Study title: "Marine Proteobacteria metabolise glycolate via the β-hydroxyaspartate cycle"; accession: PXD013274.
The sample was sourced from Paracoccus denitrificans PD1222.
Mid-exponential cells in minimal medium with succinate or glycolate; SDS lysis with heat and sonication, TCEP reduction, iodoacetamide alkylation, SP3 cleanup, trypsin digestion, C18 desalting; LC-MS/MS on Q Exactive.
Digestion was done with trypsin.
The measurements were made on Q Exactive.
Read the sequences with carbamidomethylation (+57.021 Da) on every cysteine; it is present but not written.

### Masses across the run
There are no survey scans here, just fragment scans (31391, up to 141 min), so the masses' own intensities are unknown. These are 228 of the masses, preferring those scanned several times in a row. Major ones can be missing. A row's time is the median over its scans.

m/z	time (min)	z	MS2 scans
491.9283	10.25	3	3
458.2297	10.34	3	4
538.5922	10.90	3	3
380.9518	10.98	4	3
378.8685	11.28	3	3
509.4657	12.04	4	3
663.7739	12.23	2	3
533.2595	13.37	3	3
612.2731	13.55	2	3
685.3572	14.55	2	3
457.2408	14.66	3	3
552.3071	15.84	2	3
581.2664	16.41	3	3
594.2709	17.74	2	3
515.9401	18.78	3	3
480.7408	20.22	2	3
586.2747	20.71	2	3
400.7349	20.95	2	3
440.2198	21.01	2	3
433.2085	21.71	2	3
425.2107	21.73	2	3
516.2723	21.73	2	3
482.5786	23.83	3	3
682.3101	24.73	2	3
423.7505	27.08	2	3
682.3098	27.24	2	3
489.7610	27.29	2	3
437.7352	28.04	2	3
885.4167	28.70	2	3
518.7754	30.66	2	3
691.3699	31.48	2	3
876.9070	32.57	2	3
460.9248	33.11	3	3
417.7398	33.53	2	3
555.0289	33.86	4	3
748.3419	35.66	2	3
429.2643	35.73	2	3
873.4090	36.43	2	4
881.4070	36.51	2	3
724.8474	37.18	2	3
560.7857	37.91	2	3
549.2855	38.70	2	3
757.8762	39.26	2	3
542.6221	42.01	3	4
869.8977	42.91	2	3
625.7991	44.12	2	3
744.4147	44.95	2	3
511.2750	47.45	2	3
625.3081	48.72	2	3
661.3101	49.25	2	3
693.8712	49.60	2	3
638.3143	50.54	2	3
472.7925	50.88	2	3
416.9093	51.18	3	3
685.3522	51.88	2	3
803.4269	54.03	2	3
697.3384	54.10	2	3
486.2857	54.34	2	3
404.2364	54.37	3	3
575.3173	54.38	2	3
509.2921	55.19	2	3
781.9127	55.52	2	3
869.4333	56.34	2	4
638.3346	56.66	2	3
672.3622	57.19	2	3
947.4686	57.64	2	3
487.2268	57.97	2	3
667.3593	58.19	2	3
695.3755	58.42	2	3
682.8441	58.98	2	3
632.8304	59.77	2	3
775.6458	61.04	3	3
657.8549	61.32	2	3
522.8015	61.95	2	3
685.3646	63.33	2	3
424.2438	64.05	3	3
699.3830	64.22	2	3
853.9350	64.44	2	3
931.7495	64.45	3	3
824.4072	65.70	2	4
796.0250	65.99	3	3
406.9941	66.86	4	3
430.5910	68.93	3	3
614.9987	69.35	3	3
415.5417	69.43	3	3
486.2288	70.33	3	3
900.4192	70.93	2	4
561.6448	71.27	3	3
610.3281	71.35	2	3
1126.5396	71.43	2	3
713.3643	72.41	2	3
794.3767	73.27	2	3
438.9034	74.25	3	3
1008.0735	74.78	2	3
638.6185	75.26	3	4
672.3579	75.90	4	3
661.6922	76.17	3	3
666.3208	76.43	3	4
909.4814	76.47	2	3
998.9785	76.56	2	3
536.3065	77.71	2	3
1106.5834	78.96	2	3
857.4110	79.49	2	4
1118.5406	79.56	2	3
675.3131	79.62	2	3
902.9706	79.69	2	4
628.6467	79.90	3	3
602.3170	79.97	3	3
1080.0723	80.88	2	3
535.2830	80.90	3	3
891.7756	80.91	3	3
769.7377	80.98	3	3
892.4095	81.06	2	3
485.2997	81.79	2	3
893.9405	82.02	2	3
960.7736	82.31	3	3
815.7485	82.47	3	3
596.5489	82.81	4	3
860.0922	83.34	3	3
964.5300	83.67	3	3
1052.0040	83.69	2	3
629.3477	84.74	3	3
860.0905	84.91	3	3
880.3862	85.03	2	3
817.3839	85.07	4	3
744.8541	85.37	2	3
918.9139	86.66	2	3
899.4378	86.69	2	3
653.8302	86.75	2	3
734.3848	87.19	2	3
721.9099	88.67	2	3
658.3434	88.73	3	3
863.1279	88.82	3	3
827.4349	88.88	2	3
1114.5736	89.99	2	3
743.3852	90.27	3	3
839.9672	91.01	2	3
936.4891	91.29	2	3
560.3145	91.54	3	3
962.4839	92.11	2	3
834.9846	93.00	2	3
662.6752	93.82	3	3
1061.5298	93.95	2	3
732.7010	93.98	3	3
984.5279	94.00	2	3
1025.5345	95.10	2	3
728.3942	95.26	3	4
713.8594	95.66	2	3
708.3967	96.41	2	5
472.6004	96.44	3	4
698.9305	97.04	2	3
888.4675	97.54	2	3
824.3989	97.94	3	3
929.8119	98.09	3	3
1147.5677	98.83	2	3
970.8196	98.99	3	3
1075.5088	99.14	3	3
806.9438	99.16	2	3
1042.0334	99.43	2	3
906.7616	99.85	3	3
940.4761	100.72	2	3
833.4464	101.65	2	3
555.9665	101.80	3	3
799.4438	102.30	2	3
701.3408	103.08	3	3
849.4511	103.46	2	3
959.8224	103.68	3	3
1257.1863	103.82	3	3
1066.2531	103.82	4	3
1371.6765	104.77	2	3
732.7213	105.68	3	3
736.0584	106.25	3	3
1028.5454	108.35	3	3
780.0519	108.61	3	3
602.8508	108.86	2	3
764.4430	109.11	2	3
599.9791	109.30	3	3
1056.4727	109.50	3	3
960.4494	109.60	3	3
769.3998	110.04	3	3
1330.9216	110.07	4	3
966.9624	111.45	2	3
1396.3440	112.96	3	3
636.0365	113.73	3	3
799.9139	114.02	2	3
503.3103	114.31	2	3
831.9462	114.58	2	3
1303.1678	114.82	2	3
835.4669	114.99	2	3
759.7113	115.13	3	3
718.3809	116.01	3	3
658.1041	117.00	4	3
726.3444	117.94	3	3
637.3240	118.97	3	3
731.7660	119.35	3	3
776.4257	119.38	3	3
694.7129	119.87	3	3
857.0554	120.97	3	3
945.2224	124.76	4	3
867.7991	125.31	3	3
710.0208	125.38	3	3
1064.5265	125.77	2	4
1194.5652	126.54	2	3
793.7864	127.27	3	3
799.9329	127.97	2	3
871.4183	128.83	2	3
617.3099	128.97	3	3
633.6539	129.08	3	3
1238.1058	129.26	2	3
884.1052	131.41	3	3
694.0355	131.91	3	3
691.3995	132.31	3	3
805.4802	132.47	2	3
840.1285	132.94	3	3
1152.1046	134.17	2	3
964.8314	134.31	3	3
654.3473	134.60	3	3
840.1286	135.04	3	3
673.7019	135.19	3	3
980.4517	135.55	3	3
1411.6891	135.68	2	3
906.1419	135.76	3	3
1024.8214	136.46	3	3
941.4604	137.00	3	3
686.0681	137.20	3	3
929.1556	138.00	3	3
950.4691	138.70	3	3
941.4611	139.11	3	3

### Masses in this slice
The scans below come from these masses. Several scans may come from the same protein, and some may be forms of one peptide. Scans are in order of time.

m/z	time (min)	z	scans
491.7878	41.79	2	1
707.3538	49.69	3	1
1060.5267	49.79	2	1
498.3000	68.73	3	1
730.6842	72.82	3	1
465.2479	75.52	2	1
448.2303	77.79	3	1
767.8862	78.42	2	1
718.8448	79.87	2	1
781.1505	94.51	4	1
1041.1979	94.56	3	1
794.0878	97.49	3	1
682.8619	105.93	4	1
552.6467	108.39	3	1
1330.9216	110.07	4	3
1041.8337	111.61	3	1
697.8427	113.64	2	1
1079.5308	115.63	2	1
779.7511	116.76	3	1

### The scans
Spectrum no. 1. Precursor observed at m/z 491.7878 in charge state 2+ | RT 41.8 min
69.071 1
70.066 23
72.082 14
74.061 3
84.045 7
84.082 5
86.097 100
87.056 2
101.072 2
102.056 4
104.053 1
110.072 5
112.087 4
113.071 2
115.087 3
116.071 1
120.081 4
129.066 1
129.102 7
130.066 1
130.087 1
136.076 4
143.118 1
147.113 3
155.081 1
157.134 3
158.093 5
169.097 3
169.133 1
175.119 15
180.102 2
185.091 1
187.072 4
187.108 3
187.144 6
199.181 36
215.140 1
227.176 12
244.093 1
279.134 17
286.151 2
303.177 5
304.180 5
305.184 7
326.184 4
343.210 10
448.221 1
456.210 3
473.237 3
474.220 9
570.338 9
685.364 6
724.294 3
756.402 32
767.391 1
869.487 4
Explained peaks: immonium L/I = 86.097; a2 = 199.181; y7 = 756.402; immonium P = 70.066; y1 = 175.119; b2 = 227.176; y3 = 343.210; y5 = 570.338; y6 = 685.364; y1-NH3 = 158.093; y3-NH3 = 326.184; AD internal = 187.072; immonium R-NH3 = 112.087; y8 = 869.487; PA internal = 169.097; immonium N = 87.056
Plausible peptides:
#1 LLADNLPAR 99%

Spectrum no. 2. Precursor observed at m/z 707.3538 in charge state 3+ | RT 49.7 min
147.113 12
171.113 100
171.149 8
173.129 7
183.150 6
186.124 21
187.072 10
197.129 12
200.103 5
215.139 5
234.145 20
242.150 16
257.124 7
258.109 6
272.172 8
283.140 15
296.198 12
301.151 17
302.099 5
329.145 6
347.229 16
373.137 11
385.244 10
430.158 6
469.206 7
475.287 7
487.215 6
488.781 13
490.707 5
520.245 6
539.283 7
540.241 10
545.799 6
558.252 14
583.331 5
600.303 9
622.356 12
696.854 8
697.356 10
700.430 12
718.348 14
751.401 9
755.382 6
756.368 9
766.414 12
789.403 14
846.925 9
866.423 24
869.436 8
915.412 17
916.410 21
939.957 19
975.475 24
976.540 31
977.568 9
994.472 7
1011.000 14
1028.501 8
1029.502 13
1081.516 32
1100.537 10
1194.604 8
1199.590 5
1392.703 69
Explained peaks: b2 = 171.113; y12 = 1392.703; y9 = 1081.516; y18²⁺ = 975.475; y7 = 866.423; GK internal = 186.124; y2 = 234.145; y17²⁺ = 939.957; DGK internal = 301.151; b3 = 242.150; y3 = 347.229; y19²⁺ = 1011.000; y1 = 147.113; TI-H2O internal = 197.129; y5 = 622.356; QDE internal = 373.137; y12²⁺ M+1 = 697.356; GE internal = 187.072; y6 = 751.401; y15²⁺ = 846.925; y10 = 1194.604; y12²⁺ = 696.854; y4 = 475.287; AGE internal = 258.109; AAGE internal = 329.145; TI internal = 215.139; GED internal = 302.099; AAG internal = 200.103
Plausible peptides:
#1 VAAGEDGKPTISQDEFQLSK 99%

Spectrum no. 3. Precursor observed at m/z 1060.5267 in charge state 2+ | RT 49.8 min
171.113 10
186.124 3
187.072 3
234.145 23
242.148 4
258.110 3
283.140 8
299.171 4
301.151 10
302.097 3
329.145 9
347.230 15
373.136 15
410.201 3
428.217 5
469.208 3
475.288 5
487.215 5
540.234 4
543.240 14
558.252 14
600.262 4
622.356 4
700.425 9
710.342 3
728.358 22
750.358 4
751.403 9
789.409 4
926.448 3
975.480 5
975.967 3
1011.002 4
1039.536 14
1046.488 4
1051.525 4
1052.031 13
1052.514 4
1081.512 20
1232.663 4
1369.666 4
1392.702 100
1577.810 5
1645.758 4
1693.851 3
The same neutral mass as scan 2, at another charge and at about the same time. Recurring here: scan 2's y3, y4, y5, y6, y9, y12, y18²⁺ and y19²⁺.
Explained peaks: y12 = 1392.702; y2 = 234.145; b8 = 728.358; y9 = 1081.512; QDE internal = 373.136; y3 = 347.230; b6 = 543.240; b11 = 1039.536; precursor-NH3²⁺ = 1052.031; b2 = 171.113; DGK internal = 301.151; AAGE internal = 329.145; y6 = 751.403; y4 = 475.288; b5 = 428.217; y18²⁺ = 975.480; y14 = 1577.810; b16 = 1645.758; b7 = 600.262; b4 = 299.171; b3 = 242.148; y5 = 622.356; y14²⁺ = 789.409; precursor-H2O²⁺ = 1051.525; b14 = 1369.666; y19²⁺ = 1011.002; b8-H2O = 710.342; AGE internal = 258.110; GK internal = 186.124; b10 = 926.448; GED internal = 302.097; b5-H2O = 410.201; GE internal = 187.072
Plausible peptides:
#1 VAAGEDGKPTISQDEFQLSK 99%

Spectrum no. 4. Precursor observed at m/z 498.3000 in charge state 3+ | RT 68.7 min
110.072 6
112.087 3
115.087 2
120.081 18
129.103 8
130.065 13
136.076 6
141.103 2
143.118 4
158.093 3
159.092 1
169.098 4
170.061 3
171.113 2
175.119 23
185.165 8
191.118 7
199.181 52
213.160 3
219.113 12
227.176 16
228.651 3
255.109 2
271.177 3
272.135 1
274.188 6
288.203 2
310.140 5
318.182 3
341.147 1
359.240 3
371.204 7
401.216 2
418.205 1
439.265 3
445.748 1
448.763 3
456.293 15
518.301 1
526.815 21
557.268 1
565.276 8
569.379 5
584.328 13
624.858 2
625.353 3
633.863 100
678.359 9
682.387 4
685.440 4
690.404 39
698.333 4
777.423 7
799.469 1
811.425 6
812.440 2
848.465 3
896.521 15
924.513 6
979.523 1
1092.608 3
Explained peaks: y11²⁺ = 633.863; a2 = 199.181; y12²⁺ = 690.404; y1 = 175.119; y9²⁺ = 526.815; b2 = 227.176; y4 = 456.293; y8 = 896.521; y10²⁺ = 584.328; LV-CO internal = 185.165; VDR internal = 371.204; b8 = 924.513; y5 = 569.379; PA internal = 169.098; y4²⁺ = 228.651; immonium R-NH3 = 112.087; LV internal = 213.160; y3 = 359.240; y4-NH3 = 439.265; y2-NH3 = 271.177; y11-NH3²⁺ = 625.353; y8²⁺ = 448.763; y1-NH3 = 158.093; y11-H2O²⁺ = 624.858; PA-CO internal = 141.103; y2 = 288.203; y9-NH3²⁺ = 518.301; y7 = 799.469; DR internal = 272.135
Plausible peptides:
#1 LLVDRPTELPALR 99%

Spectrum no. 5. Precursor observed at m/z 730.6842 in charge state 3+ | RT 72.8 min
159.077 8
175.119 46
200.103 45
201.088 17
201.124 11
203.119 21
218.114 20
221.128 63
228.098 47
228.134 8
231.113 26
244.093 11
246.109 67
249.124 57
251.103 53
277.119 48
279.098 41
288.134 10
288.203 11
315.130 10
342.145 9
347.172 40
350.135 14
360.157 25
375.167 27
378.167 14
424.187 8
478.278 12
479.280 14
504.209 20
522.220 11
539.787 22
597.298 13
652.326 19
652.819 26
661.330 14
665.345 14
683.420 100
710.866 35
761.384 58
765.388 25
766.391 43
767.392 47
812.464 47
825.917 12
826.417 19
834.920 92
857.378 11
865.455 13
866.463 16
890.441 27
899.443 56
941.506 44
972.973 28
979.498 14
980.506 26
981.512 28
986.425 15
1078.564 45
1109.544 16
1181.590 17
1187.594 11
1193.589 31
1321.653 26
Explained peaks: y6 = 683.420; y14²⁺ = 834.920; b3 = 246.109; TF-CO internal = 221.128; y13²⁺ = 761.384; TF internal = 249.124; y15²⁺ = 899.443; FE internal = 277.119; b3-H2O = 228.098; y7 = 812.464; y1 = 175.119; y9 = 1078.564; y8 = 941.506; y12²⁺ = 710.866; y10 = 1193.589; y16²⁺ = 972.973; y15-H2O²⁺ = 890.441; b4-H2O = 375.167; y11-NH3²⁺ = 652.819; TF-H2O internal = 231.113; y11 = 1321.653; TFE-H2O internal = 360.157; y9²⁺ = 539.787; b5-H2O = 504.209; a3 = 218.114; y14-H2O²⁺ M+1 = 826.417; y11-H2O²⁺ = 652.326; y11²⁺ = 661.330; TFE internal = 378.167; y10²⁺ = 597.298; y14-H2O²⁺ = 825.917; TV internal = 201.124; QD internal = 244.093; y2 = 288.203; b5 = 522.220; VQ internal = 228.134; FEF internal = 424.187; GT internal = 159.077
Plausible peptides:
#1 SGTFEFTVQDHEEPANIIR 99%

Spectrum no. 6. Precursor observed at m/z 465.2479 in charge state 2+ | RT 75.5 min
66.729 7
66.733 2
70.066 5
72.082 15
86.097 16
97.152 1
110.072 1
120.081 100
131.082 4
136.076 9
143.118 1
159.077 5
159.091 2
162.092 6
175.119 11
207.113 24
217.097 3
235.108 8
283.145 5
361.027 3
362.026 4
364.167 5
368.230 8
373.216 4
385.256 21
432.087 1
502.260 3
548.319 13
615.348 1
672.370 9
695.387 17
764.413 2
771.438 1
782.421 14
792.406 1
Explained peaks: immonium F = 120.081; a2 = 207.113; y3 = 385.256; y5 = 695.387; immonium L/I = 86.097; y6 = 782.421; y4 = 548.319; y1 = 175.119; immonium Y = 136.076; b2 = 235.108; y3-NH3 = 368.230; b3-H2O = 364.167; immonium P = 70.066; b2-H2O = 217.097; y6-H2O = 764.413
Plausible peptides:
#1 FSFYPIR 99%

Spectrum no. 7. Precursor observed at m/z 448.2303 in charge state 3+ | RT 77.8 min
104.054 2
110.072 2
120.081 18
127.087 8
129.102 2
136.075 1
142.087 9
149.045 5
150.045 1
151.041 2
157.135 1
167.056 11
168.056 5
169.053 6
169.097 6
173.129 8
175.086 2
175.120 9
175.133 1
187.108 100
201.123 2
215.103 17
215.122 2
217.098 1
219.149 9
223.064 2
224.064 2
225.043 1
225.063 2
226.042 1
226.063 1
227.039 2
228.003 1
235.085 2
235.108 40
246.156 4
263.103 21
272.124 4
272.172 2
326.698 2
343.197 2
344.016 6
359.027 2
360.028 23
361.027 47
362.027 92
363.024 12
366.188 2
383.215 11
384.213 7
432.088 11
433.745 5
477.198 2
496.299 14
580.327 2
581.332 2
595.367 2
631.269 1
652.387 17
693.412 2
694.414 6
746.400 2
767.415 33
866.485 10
Explained peaks: a2 = 187.108; DF-CO internal = 235.108; y7 = 767.415; DF internal = 263.103; immonium F = 120.081; b2 = 215.103; y6 = 652.387; y4 = 496.299; y3 = 383.215; y8 = 866.485; y1 = 175.120; y7²⁺ = 384.213; y8²⁺ = 433.745; VDG internal = 272.124; y2 = 246.156; y5 = 595.367; y3-NH3 = 366.188; y6²⁺ = 326.698; b4 = 477.198; immonium H = 110.072
Plausible peptides:
#1 DVDFVDGVLHAR 99%

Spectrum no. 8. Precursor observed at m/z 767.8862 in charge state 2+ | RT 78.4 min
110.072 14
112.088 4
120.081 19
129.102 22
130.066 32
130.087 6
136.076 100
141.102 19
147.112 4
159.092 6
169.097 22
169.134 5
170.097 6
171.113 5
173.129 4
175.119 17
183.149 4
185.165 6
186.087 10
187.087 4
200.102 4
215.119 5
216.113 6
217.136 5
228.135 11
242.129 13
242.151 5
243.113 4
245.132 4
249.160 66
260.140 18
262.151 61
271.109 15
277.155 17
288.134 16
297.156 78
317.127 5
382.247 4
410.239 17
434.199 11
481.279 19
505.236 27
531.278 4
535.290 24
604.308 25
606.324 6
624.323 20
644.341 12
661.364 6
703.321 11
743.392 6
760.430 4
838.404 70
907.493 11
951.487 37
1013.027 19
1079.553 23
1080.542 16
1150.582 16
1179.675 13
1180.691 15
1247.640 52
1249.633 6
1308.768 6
Explained peaks: immonium Y = 136.076; PAQ internal = 297.156; y8 = 838.404; y2 = 262.151; y12 = 1247.640; y9 = 951.487; y5 = 505.236; y6 = 604.308; y10 = 1079.553; PA internal = 169.097; y12²⁺ = 624.323; PA-CO internal = 141.102; PAQLA internal = 481.279; a2 = 260.140; PAQL internal = 410.239; y1 = 175.119; b2 = 288.134; y11 = 1150.582; PAQLAY internal = 644.341; y4 = 434.199; VAG internal = 228.135; immonium W = 159.092; QL internal = 242.151; VA internal = 171.113; y10-H2O²⁺ = 531.278; AQ internal = 200.102; immonium R-NH3 = 112.088
Plausible peptides:
#1 WTPAQLAYVAGDSR 99%

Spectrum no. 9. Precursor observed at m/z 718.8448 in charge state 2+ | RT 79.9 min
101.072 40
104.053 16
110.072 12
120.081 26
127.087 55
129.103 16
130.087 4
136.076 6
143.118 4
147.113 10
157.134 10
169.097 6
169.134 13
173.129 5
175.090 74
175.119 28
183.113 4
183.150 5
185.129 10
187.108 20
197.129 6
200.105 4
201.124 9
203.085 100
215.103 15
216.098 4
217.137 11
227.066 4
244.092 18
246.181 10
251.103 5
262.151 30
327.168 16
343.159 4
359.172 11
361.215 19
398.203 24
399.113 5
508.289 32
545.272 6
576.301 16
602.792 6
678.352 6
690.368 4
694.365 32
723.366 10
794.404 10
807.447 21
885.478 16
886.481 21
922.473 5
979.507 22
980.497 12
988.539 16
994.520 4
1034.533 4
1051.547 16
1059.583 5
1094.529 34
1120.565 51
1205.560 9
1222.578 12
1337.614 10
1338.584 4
Explained peaks: immonium Q = 101.072; y9 = 1094.529; y5 = 694.365; y4 = 508.289; y2 = 262.151; y1 = 175.119; immonium F = 120.081; y8 = 979.507; y6 = 807.447; a2 = 187.108; y3 = 361.215; b2 = 215.103; y10 = 1222.578; y11 = 1337.614; y10-NH3 = 1205.560; y10-H2O²⁺ = 602.792; y7 = 922.473; b3 = 343.159
Plausible peptides:
#1 VDQDGDLWFVSR 99%

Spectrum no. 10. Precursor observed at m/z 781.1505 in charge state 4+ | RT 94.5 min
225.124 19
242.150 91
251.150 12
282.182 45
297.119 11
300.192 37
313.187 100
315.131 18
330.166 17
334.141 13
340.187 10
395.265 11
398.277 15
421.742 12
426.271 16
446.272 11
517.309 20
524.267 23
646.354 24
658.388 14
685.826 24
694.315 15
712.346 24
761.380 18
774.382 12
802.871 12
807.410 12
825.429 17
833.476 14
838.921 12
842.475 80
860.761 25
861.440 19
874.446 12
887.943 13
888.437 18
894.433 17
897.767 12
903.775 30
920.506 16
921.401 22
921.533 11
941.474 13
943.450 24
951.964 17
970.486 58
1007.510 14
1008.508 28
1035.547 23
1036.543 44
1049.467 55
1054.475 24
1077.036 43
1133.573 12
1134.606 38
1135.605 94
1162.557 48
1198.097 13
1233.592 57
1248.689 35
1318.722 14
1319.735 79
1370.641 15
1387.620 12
Explained peaks: y26³⁺ = 970.486; y11 = 1233.592; y9 = 1049.467; y10 = 1162.557; b3-H2O = 282.182; y19²⁺ = 1077.036; b3 = 300.192; y24³⁺ = 903.775; y18²⁺ = 1008.508; y23³⁺ = 860.761; y17-NH3²⁺ = 943.450; y6 = 646.354; y12²⁺ = 685.826; y8 = 921.401; y5 = 517.309; y16²⁺ M+1 = 888.437; EGQ internal = 315.131; y7 = 761.380; y17²⁺ = 951.964; SIE internal = 330.166; y12 = 1370.641; y21²⁺ = 1198.097; y16²⁺ = 887.943; y25³⁺ = 941.474; y20²⁺ = 1133.573; y14²⁺ = 802.871; EGQ-H2O internal = 297.119; b4-H2O = 395.265; y4 = 446.272
Plausible peptides:
#1 VISIEGQEIHIQGLSFHALQCDEAGTIR 99%
Probably mixed in: LQAIVDSPLVTEFK/2 at m/z 780.44, with b2 = 242.150; b3 = 313.187; b4 = 426.271; y7 = 833.476; y8 = 920.506; y10 = 1134.606; y12 = 1318.722

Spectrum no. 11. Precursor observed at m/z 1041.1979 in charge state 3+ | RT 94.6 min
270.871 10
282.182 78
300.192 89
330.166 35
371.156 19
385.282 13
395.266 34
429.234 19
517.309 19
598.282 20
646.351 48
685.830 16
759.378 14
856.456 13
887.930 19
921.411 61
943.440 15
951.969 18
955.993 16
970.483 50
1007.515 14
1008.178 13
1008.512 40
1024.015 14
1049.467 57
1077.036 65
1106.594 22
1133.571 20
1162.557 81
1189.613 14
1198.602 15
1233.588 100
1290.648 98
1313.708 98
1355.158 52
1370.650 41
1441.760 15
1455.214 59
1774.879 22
Same neutral mass as scan 10, at another charge and at about the same time. Shared peaks include that scan's y12, y12²⁺, y16²⁺, y17²⁺, y18²⁺, y19²⁺, y20²⁺ and y26³⁺.
Explained peaks: y11 = 1233.588; y23²⁺ = 1290.648; b3 = 300.192; y10 = 1162.557; b3-H2O = 282.182; y19²⁺ = 1077.036; y8 = 921.411; y26²⁺ = 1455.214; y9 = 1049.467; y24²⁺ = 1355.158; y26³⁺ = 970.483; y6 = 646.351; y12 = 1370.650; y18²⁺ = 1008.512; SIE internal = 330.166; b4-H2O = 395.266; b10 = 1106.594; y16 = 1774.879; y20²⁺ = 1133.571; y16²⁺ = 887.930; y5 = 517.309; y17²⁺ = 951.969; y12²⁺ = 685.830; y17-NH3²⁺ = 943.440; y27³⁺ = 1008.178; b8 = 856.456
Plausible peptides:
#1 VISIEGQEIHIQGLSFHALQCDEAGTIR 99%

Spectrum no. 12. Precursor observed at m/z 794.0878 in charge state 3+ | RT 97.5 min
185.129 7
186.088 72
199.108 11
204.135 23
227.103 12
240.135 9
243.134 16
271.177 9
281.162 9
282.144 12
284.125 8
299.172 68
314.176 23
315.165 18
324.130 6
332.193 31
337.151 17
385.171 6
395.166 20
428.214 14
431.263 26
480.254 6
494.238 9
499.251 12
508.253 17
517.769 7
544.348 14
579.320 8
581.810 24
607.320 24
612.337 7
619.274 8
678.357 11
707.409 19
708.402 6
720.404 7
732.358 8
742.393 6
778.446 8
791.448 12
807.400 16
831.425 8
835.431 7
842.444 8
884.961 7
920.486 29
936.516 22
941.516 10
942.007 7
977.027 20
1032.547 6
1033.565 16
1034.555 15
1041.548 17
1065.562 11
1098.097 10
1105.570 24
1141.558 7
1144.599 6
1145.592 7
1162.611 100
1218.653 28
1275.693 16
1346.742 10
Explained peaks: y11 = 1162.611; b2 = 186.088; b3 = 299.172; y3 = 332.193; b12 = 1218.653; y4 = 431.263; y11²⁺ = 581.810; b11 = 1105.570; y2 = 204.135; y9 = 936.516; y19²⁺ = 977.027; GEHA internal = 395.166; y6 = 707.409; y3-NH3 = 315.165; y20²⁺ = 1041.548; LE internal = 243.134; y12 = 1275.693; b4 = 428.214; y5 = 544.348; b3-NH3 = 282.144; PE internal = 227.103; b5 = 499.251; y10 = 1065.562; PE-CO internal = 199.108; y21²⁺ = 1098.097; y13 = 1346.742; y18²⁺ = 941.516; a3 = 271.177; b3-H2O = 281.162; y7 = 778.446; PEGTAY internal = 619.274; PEG internal = 284.125; b10²⁺ = 517.769; y16²⁺ = 835.431; AL internal = 185.129; b6 = 612.337; y17²⁺ = 884.961; y11-NH3 = 1145.592; GEH internal = 324.130; y20-H2O²⁺ = 1032.547; y11-H2O = 1144.599; PEGT internal = 385.171; y14²⁺ = 742.393
Plausible peptides:
#1 NALEALVGEHALPEGTAYLVQGK 99%

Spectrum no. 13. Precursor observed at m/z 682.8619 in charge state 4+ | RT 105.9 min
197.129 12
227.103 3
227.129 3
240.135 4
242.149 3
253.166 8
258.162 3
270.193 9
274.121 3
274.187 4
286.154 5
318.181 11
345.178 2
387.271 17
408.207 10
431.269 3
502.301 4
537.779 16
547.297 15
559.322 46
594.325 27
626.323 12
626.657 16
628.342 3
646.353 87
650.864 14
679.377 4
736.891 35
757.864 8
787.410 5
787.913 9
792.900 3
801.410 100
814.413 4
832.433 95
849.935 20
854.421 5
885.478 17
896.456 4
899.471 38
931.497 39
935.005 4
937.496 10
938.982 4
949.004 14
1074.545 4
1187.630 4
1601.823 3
Explained peaks: b14²⁺ = 801.410; y7 = 832.433; y6 = 646.353; y5 = 559.322; y8 = 931.497; b16²⁺ = 899.471; b13²⁺ = 736.891; b10²⁺ = 594.325; b15²⁺ = 849.935; y3 = 387.271; b9²⁺ = 537.779; b17²⁺ = 949.004; b11²⁺ = 650.864; PV internal = 197.129; b8 = 937.496; y7-NH3²⁺ = 408.207; b2 = 270.193; b2-NH3 = 253.166; VW internal = 286.154; y4 = 502.301; y2 = 274.187; b9 = 1074.545; y7-H2O = 814.413; b12²⁺ = 679.377; b10 = 1187.630; VW-CO internal = 258.162; b14 = 1601.823; y6-H2O = 628.342; b14-NH3²⁺ = 792.900; WS internal = 274.121; PE internal = 227.103
Plausible peptides:
#1 IRPCPELAHLLGDEPVVWSGDLVR 99%

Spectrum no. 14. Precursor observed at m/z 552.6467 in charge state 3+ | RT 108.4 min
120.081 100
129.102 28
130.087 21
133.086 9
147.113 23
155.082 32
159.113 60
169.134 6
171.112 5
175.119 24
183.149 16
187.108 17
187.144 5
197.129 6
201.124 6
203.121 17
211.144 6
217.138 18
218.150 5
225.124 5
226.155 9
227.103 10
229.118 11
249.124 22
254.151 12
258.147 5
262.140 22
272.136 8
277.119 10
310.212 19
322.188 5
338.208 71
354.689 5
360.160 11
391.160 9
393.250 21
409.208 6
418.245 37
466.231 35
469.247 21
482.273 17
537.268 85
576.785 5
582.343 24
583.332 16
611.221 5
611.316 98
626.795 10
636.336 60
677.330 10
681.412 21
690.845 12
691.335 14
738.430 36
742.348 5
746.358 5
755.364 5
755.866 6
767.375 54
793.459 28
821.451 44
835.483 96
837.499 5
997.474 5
Explained peaks: immonium F = 120.081; b5 = 611.316; y7 = 835.483; b7 = 821.451; y7²⁺ = 418.245; y6 = 738.430; a7 = 793.459; y4 = 582.343; y1 = 175.119; y5 = 681.412; b4 = 482.273; PGV internal = 254.151; b2 = 272.136; b6²⁺ = 354.689; y2 = 322.188
Plausible peptides:
#1 DRPLEPLPGVFIFR 99%

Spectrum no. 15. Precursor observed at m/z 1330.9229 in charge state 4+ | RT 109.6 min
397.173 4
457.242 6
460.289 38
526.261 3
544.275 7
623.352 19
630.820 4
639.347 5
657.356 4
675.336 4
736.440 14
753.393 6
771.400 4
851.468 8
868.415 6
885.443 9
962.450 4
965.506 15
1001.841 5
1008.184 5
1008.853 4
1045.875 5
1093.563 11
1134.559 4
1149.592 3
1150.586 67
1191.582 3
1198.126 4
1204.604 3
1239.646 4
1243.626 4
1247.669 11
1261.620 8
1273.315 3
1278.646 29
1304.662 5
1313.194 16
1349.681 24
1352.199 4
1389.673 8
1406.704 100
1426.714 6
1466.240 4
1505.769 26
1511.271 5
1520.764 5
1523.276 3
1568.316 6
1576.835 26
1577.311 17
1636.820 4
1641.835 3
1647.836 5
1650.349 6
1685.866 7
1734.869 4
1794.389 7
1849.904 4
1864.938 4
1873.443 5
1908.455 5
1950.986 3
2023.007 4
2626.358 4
Explained peaks: no assignments
Plausible peptides: not identified

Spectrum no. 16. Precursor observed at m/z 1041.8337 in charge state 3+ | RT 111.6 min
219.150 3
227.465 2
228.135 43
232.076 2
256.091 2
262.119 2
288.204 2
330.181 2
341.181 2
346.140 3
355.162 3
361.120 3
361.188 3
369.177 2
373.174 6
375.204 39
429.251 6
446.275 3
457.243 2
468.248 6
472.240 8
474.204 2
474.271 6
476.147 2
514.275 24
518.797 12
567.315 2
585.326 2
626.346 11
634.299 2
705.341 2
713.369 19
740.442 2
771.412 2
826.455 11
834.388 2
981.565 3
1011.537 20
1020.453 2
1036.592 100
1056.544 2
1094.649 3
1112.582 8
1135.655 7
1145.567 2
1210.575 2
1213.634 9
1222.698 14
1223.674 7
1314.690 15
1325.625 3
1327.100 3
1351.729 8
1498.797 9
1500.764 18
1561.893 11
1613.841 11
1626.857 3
Explained peaks: y9 = 1036.592; b2 = 228.135; b3 = 375.204; y6 = 713.369; y11 = 1222.698; y9²⁺ = 518.797; y5 = 626.346; y7 = 826.455; y13 = 1498.797; y12 = 1351.729; y10 = 1135.655; b4 = 474.271; NFV internal = 361.188; y24²⁺ = 1325.625; CAE internal = 361.120; y14 = 1626.857; a4 = 446.275; y2 = 288.204; b7 = 834.388; y21²⁺ = 1145.567; CA internal = 232.076; b4-NH3 = 457.243; b9 = 1020.453; CAED internal = 476.147; b5 = 634.299; NF internal = 262.119; b6 = 705.341
Plausible peptides:
#1 LNFVCAEDAGDTGFQFESVPLLSNSHLR 99%

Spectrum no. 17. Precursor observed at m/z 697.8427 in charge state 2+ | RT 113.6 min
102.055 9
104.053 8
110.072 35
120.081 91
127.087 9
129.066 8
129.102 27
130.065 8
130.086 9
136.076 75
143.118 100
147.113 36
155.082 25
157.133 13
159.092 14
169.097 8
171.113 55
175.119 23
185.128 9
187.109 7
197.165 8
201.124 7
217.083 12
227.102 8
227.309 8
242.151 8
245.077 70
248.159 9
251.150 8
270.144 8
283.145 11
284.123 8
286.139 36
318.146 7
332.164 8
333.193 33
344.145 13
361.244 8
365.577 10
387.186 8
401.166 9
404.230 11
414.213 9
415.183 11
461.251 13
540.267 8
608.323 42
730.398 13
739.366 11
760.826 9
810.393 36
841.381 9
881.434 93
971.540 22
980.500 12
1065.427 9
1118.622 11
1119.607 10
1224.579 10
Explained peaks: a2 = 143.118; y8 = 881.434; immonium F = 120.081; DE internal = 245.077; b2 = 171.113; y5 = 608.323; b3 = 286.139; y7 = 810.393; y1 = 147.113; y2 = 333.193; y1-H2O = 129.102; immonium W = 159.092; y4 = 461.251; DEV internal = 344.145; DE-CO internal = 217.083; y9 = 980.500; b4 = 415.183; y6 = 739.366; y3 = 404.230; y11 = 1224.579; y1-NH3 = 130.086; immonium E = 102.055; GA internal = 129.066; a4 = 387.186; VAA internal = 242.151; immonium M = 104.053
Plausible peptides:
#1 GIDEVAAMFGAWK 99%

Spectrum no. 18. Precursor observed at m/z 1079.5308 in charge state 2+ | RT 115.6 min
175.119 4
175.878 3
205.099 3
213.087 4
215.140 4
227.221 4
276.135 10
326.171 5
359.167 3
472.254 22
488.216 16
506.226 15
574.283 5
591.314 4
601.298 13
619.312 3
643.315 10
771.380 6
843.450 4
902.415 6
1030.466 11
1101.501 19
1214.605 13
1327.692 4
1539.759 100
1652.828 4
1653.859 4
Explained peaks: y14 = 1539.759; y4 = 472.254; y10 = 1101.501; b5-H2O = 488.216; b5 = 506.226; y11 = 1214.605; b6-H2O = 601.298; y9 = 1030.466; FGA internal = 276.135; y6 = 643.315; y8 = 902.415; y7 = 771.380; LPD internal = 326.171; y1 = 175.119; a6 = 591.314; b2-H2O = 213.087; y12 = 1327.692; y15 = 1652.828; b6 = 619.312; FG internal = 205.099
Plausible peptides:
#1 TEFGALPDILAQMQGNPAER 99%

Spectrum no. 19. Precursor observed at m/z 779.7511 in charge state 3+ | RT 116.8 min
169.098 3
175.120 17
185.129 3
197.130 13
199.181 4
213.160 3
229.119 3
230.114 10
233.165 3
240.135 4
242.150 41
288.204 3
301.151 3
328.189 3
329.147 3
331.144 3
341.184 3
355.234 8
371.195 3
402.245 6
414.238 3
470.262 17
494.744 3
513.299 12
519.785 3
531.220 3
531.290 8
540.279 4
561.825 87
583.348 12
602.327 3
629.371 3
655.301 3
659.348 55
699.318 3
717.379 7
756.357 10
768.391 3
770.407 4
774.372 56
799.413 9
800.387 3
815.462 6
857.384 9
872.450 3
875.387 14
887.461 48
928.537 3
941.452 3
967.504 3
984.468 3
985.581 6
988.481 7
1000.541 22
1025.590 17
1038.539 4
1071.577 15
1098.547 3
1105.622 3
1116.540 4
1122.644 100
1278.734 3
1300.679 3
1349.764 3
Explained peaks: y9 = 1122.644; y9²⁺ = 561.825; QI internal = 242.150; y1 = 175.120; y8 = 1025.590; b9 = 875.387; VP internal = 197.130; y8²⁺ = 513.299; b9-H2O = 857.384; b10 = 988.481; y6 = 815.462; b12 = 1116.540; y7 = 928.537; IA internal = 185.129; y11 = 1278.734; y9-NH3 = 1105.622; b5 = 531.220; b3 = 331.144; y12 = 1349.764; y5 = 629.371; QAE internal = 329.147; b7-H2O = 699.318; IV internal = 213.160
Plausible peptides:
#1 MAQAESVTGIAGVPPLWNQIVR 98%

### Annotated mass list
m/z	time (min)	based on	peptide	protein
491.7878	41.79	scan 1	LLADNLPAR	AMP-dependent synthetase and ligase (A1B1K3)
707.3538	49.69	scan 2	VAAGEDGKPTISQDEFQLSK	Copper-binding protein (A1B6E4)
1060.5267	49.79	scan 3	VAAGEDGKPTISQDEFQLSK	Copper-binding protein (A1B6E4)
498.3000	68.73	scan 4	LLVDRPTELPALR	AMP-dependent synthetase and ligase (A1B1K3)
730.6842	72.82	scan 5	SGTFEFTVQDHEEPANIIR	Copper-binding protein (A1B6E4)
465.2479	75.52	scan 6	FSFYPIR	Copper-binding protein (A1B6E4)
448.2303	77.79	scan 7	DVDFVDGVLHAR	Glycosyltransferase 61 catalytic domain-containing protein (A1B1K5)
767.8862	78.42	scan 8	WTPAQLAYVAGDSR	AMP-dependent synthetase and ligase (A1B1K3)
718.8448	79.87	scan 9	VDQDGDLWFVSR	AMP-dependent synthetase and ligase (A1B1K3)
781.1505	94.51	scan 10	VISIEGQEIHIQGLSFHALQCDEAGTIR	Copper-binding protein (A1B6E4)
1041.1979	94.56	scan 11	VISIEGQEIHIQGLSFHALQCDEAGTIR	Copper-binding protein (A1B6E4)
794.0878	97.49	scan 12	NALEALVGEHALPEGTAYLVQGK	AMP-dependent synthetase and ligase (A1B1K3)
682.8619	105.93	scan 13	IRPCPELAHLLGDEPVVWSGDLVR	AMP-dependent synthetase and ligase (A1B1K3)
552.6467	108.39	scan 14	DRPLEPLPGVFIFR	Glycosyltransferase 61 catalytic domain-containing protein (A1B1K5)
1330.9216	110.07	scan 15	unknown	-
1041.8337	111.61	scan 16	LNFVCAEDAGDTGFQFESVPLLSNSHLR	Copper-binding protein (A1B6E4)
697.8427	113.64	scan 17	GIDEVAAMFGAWK	AMP-dependent synthetase and ligase (A1B1K3)
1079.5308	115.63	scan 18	TEFGALPDILAQMQGNPAER	Glycosyltransferase 61 catalytic domain-containing protein (A1B1K5)
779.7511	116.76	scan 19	MAQAESVTGIAGVPPLWNQIVR	AMP-dependent synthetase and ligase (A1B1K3)

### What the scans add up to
- Scans 1, 4, 8, 9, 12, 13, 17 and 19: 8 peptides of AMP-dependent synthetase and ligase (Pden_1292, A1B1K3). These scans cover residues 12-20, 67-79, 91-104, 113-135, 246-280 and 382-417 of its 523 residues.
- Scans 2, 3, 5, 6, 10, 11 and 16: 5 peptides of Copper-binding protein (Pden_3005, A1B6E4). These scans cover residues 33-52 and 58-139 of its 145 residues.
- Scans 7, 14 and 18: 3 peptides of Glycosyltransferase 61 catalytic domain-containing protein (Pden_1294, A1B1K5). These scans cover residues 56-75, 86-97 and 213-226 of its 354 residues.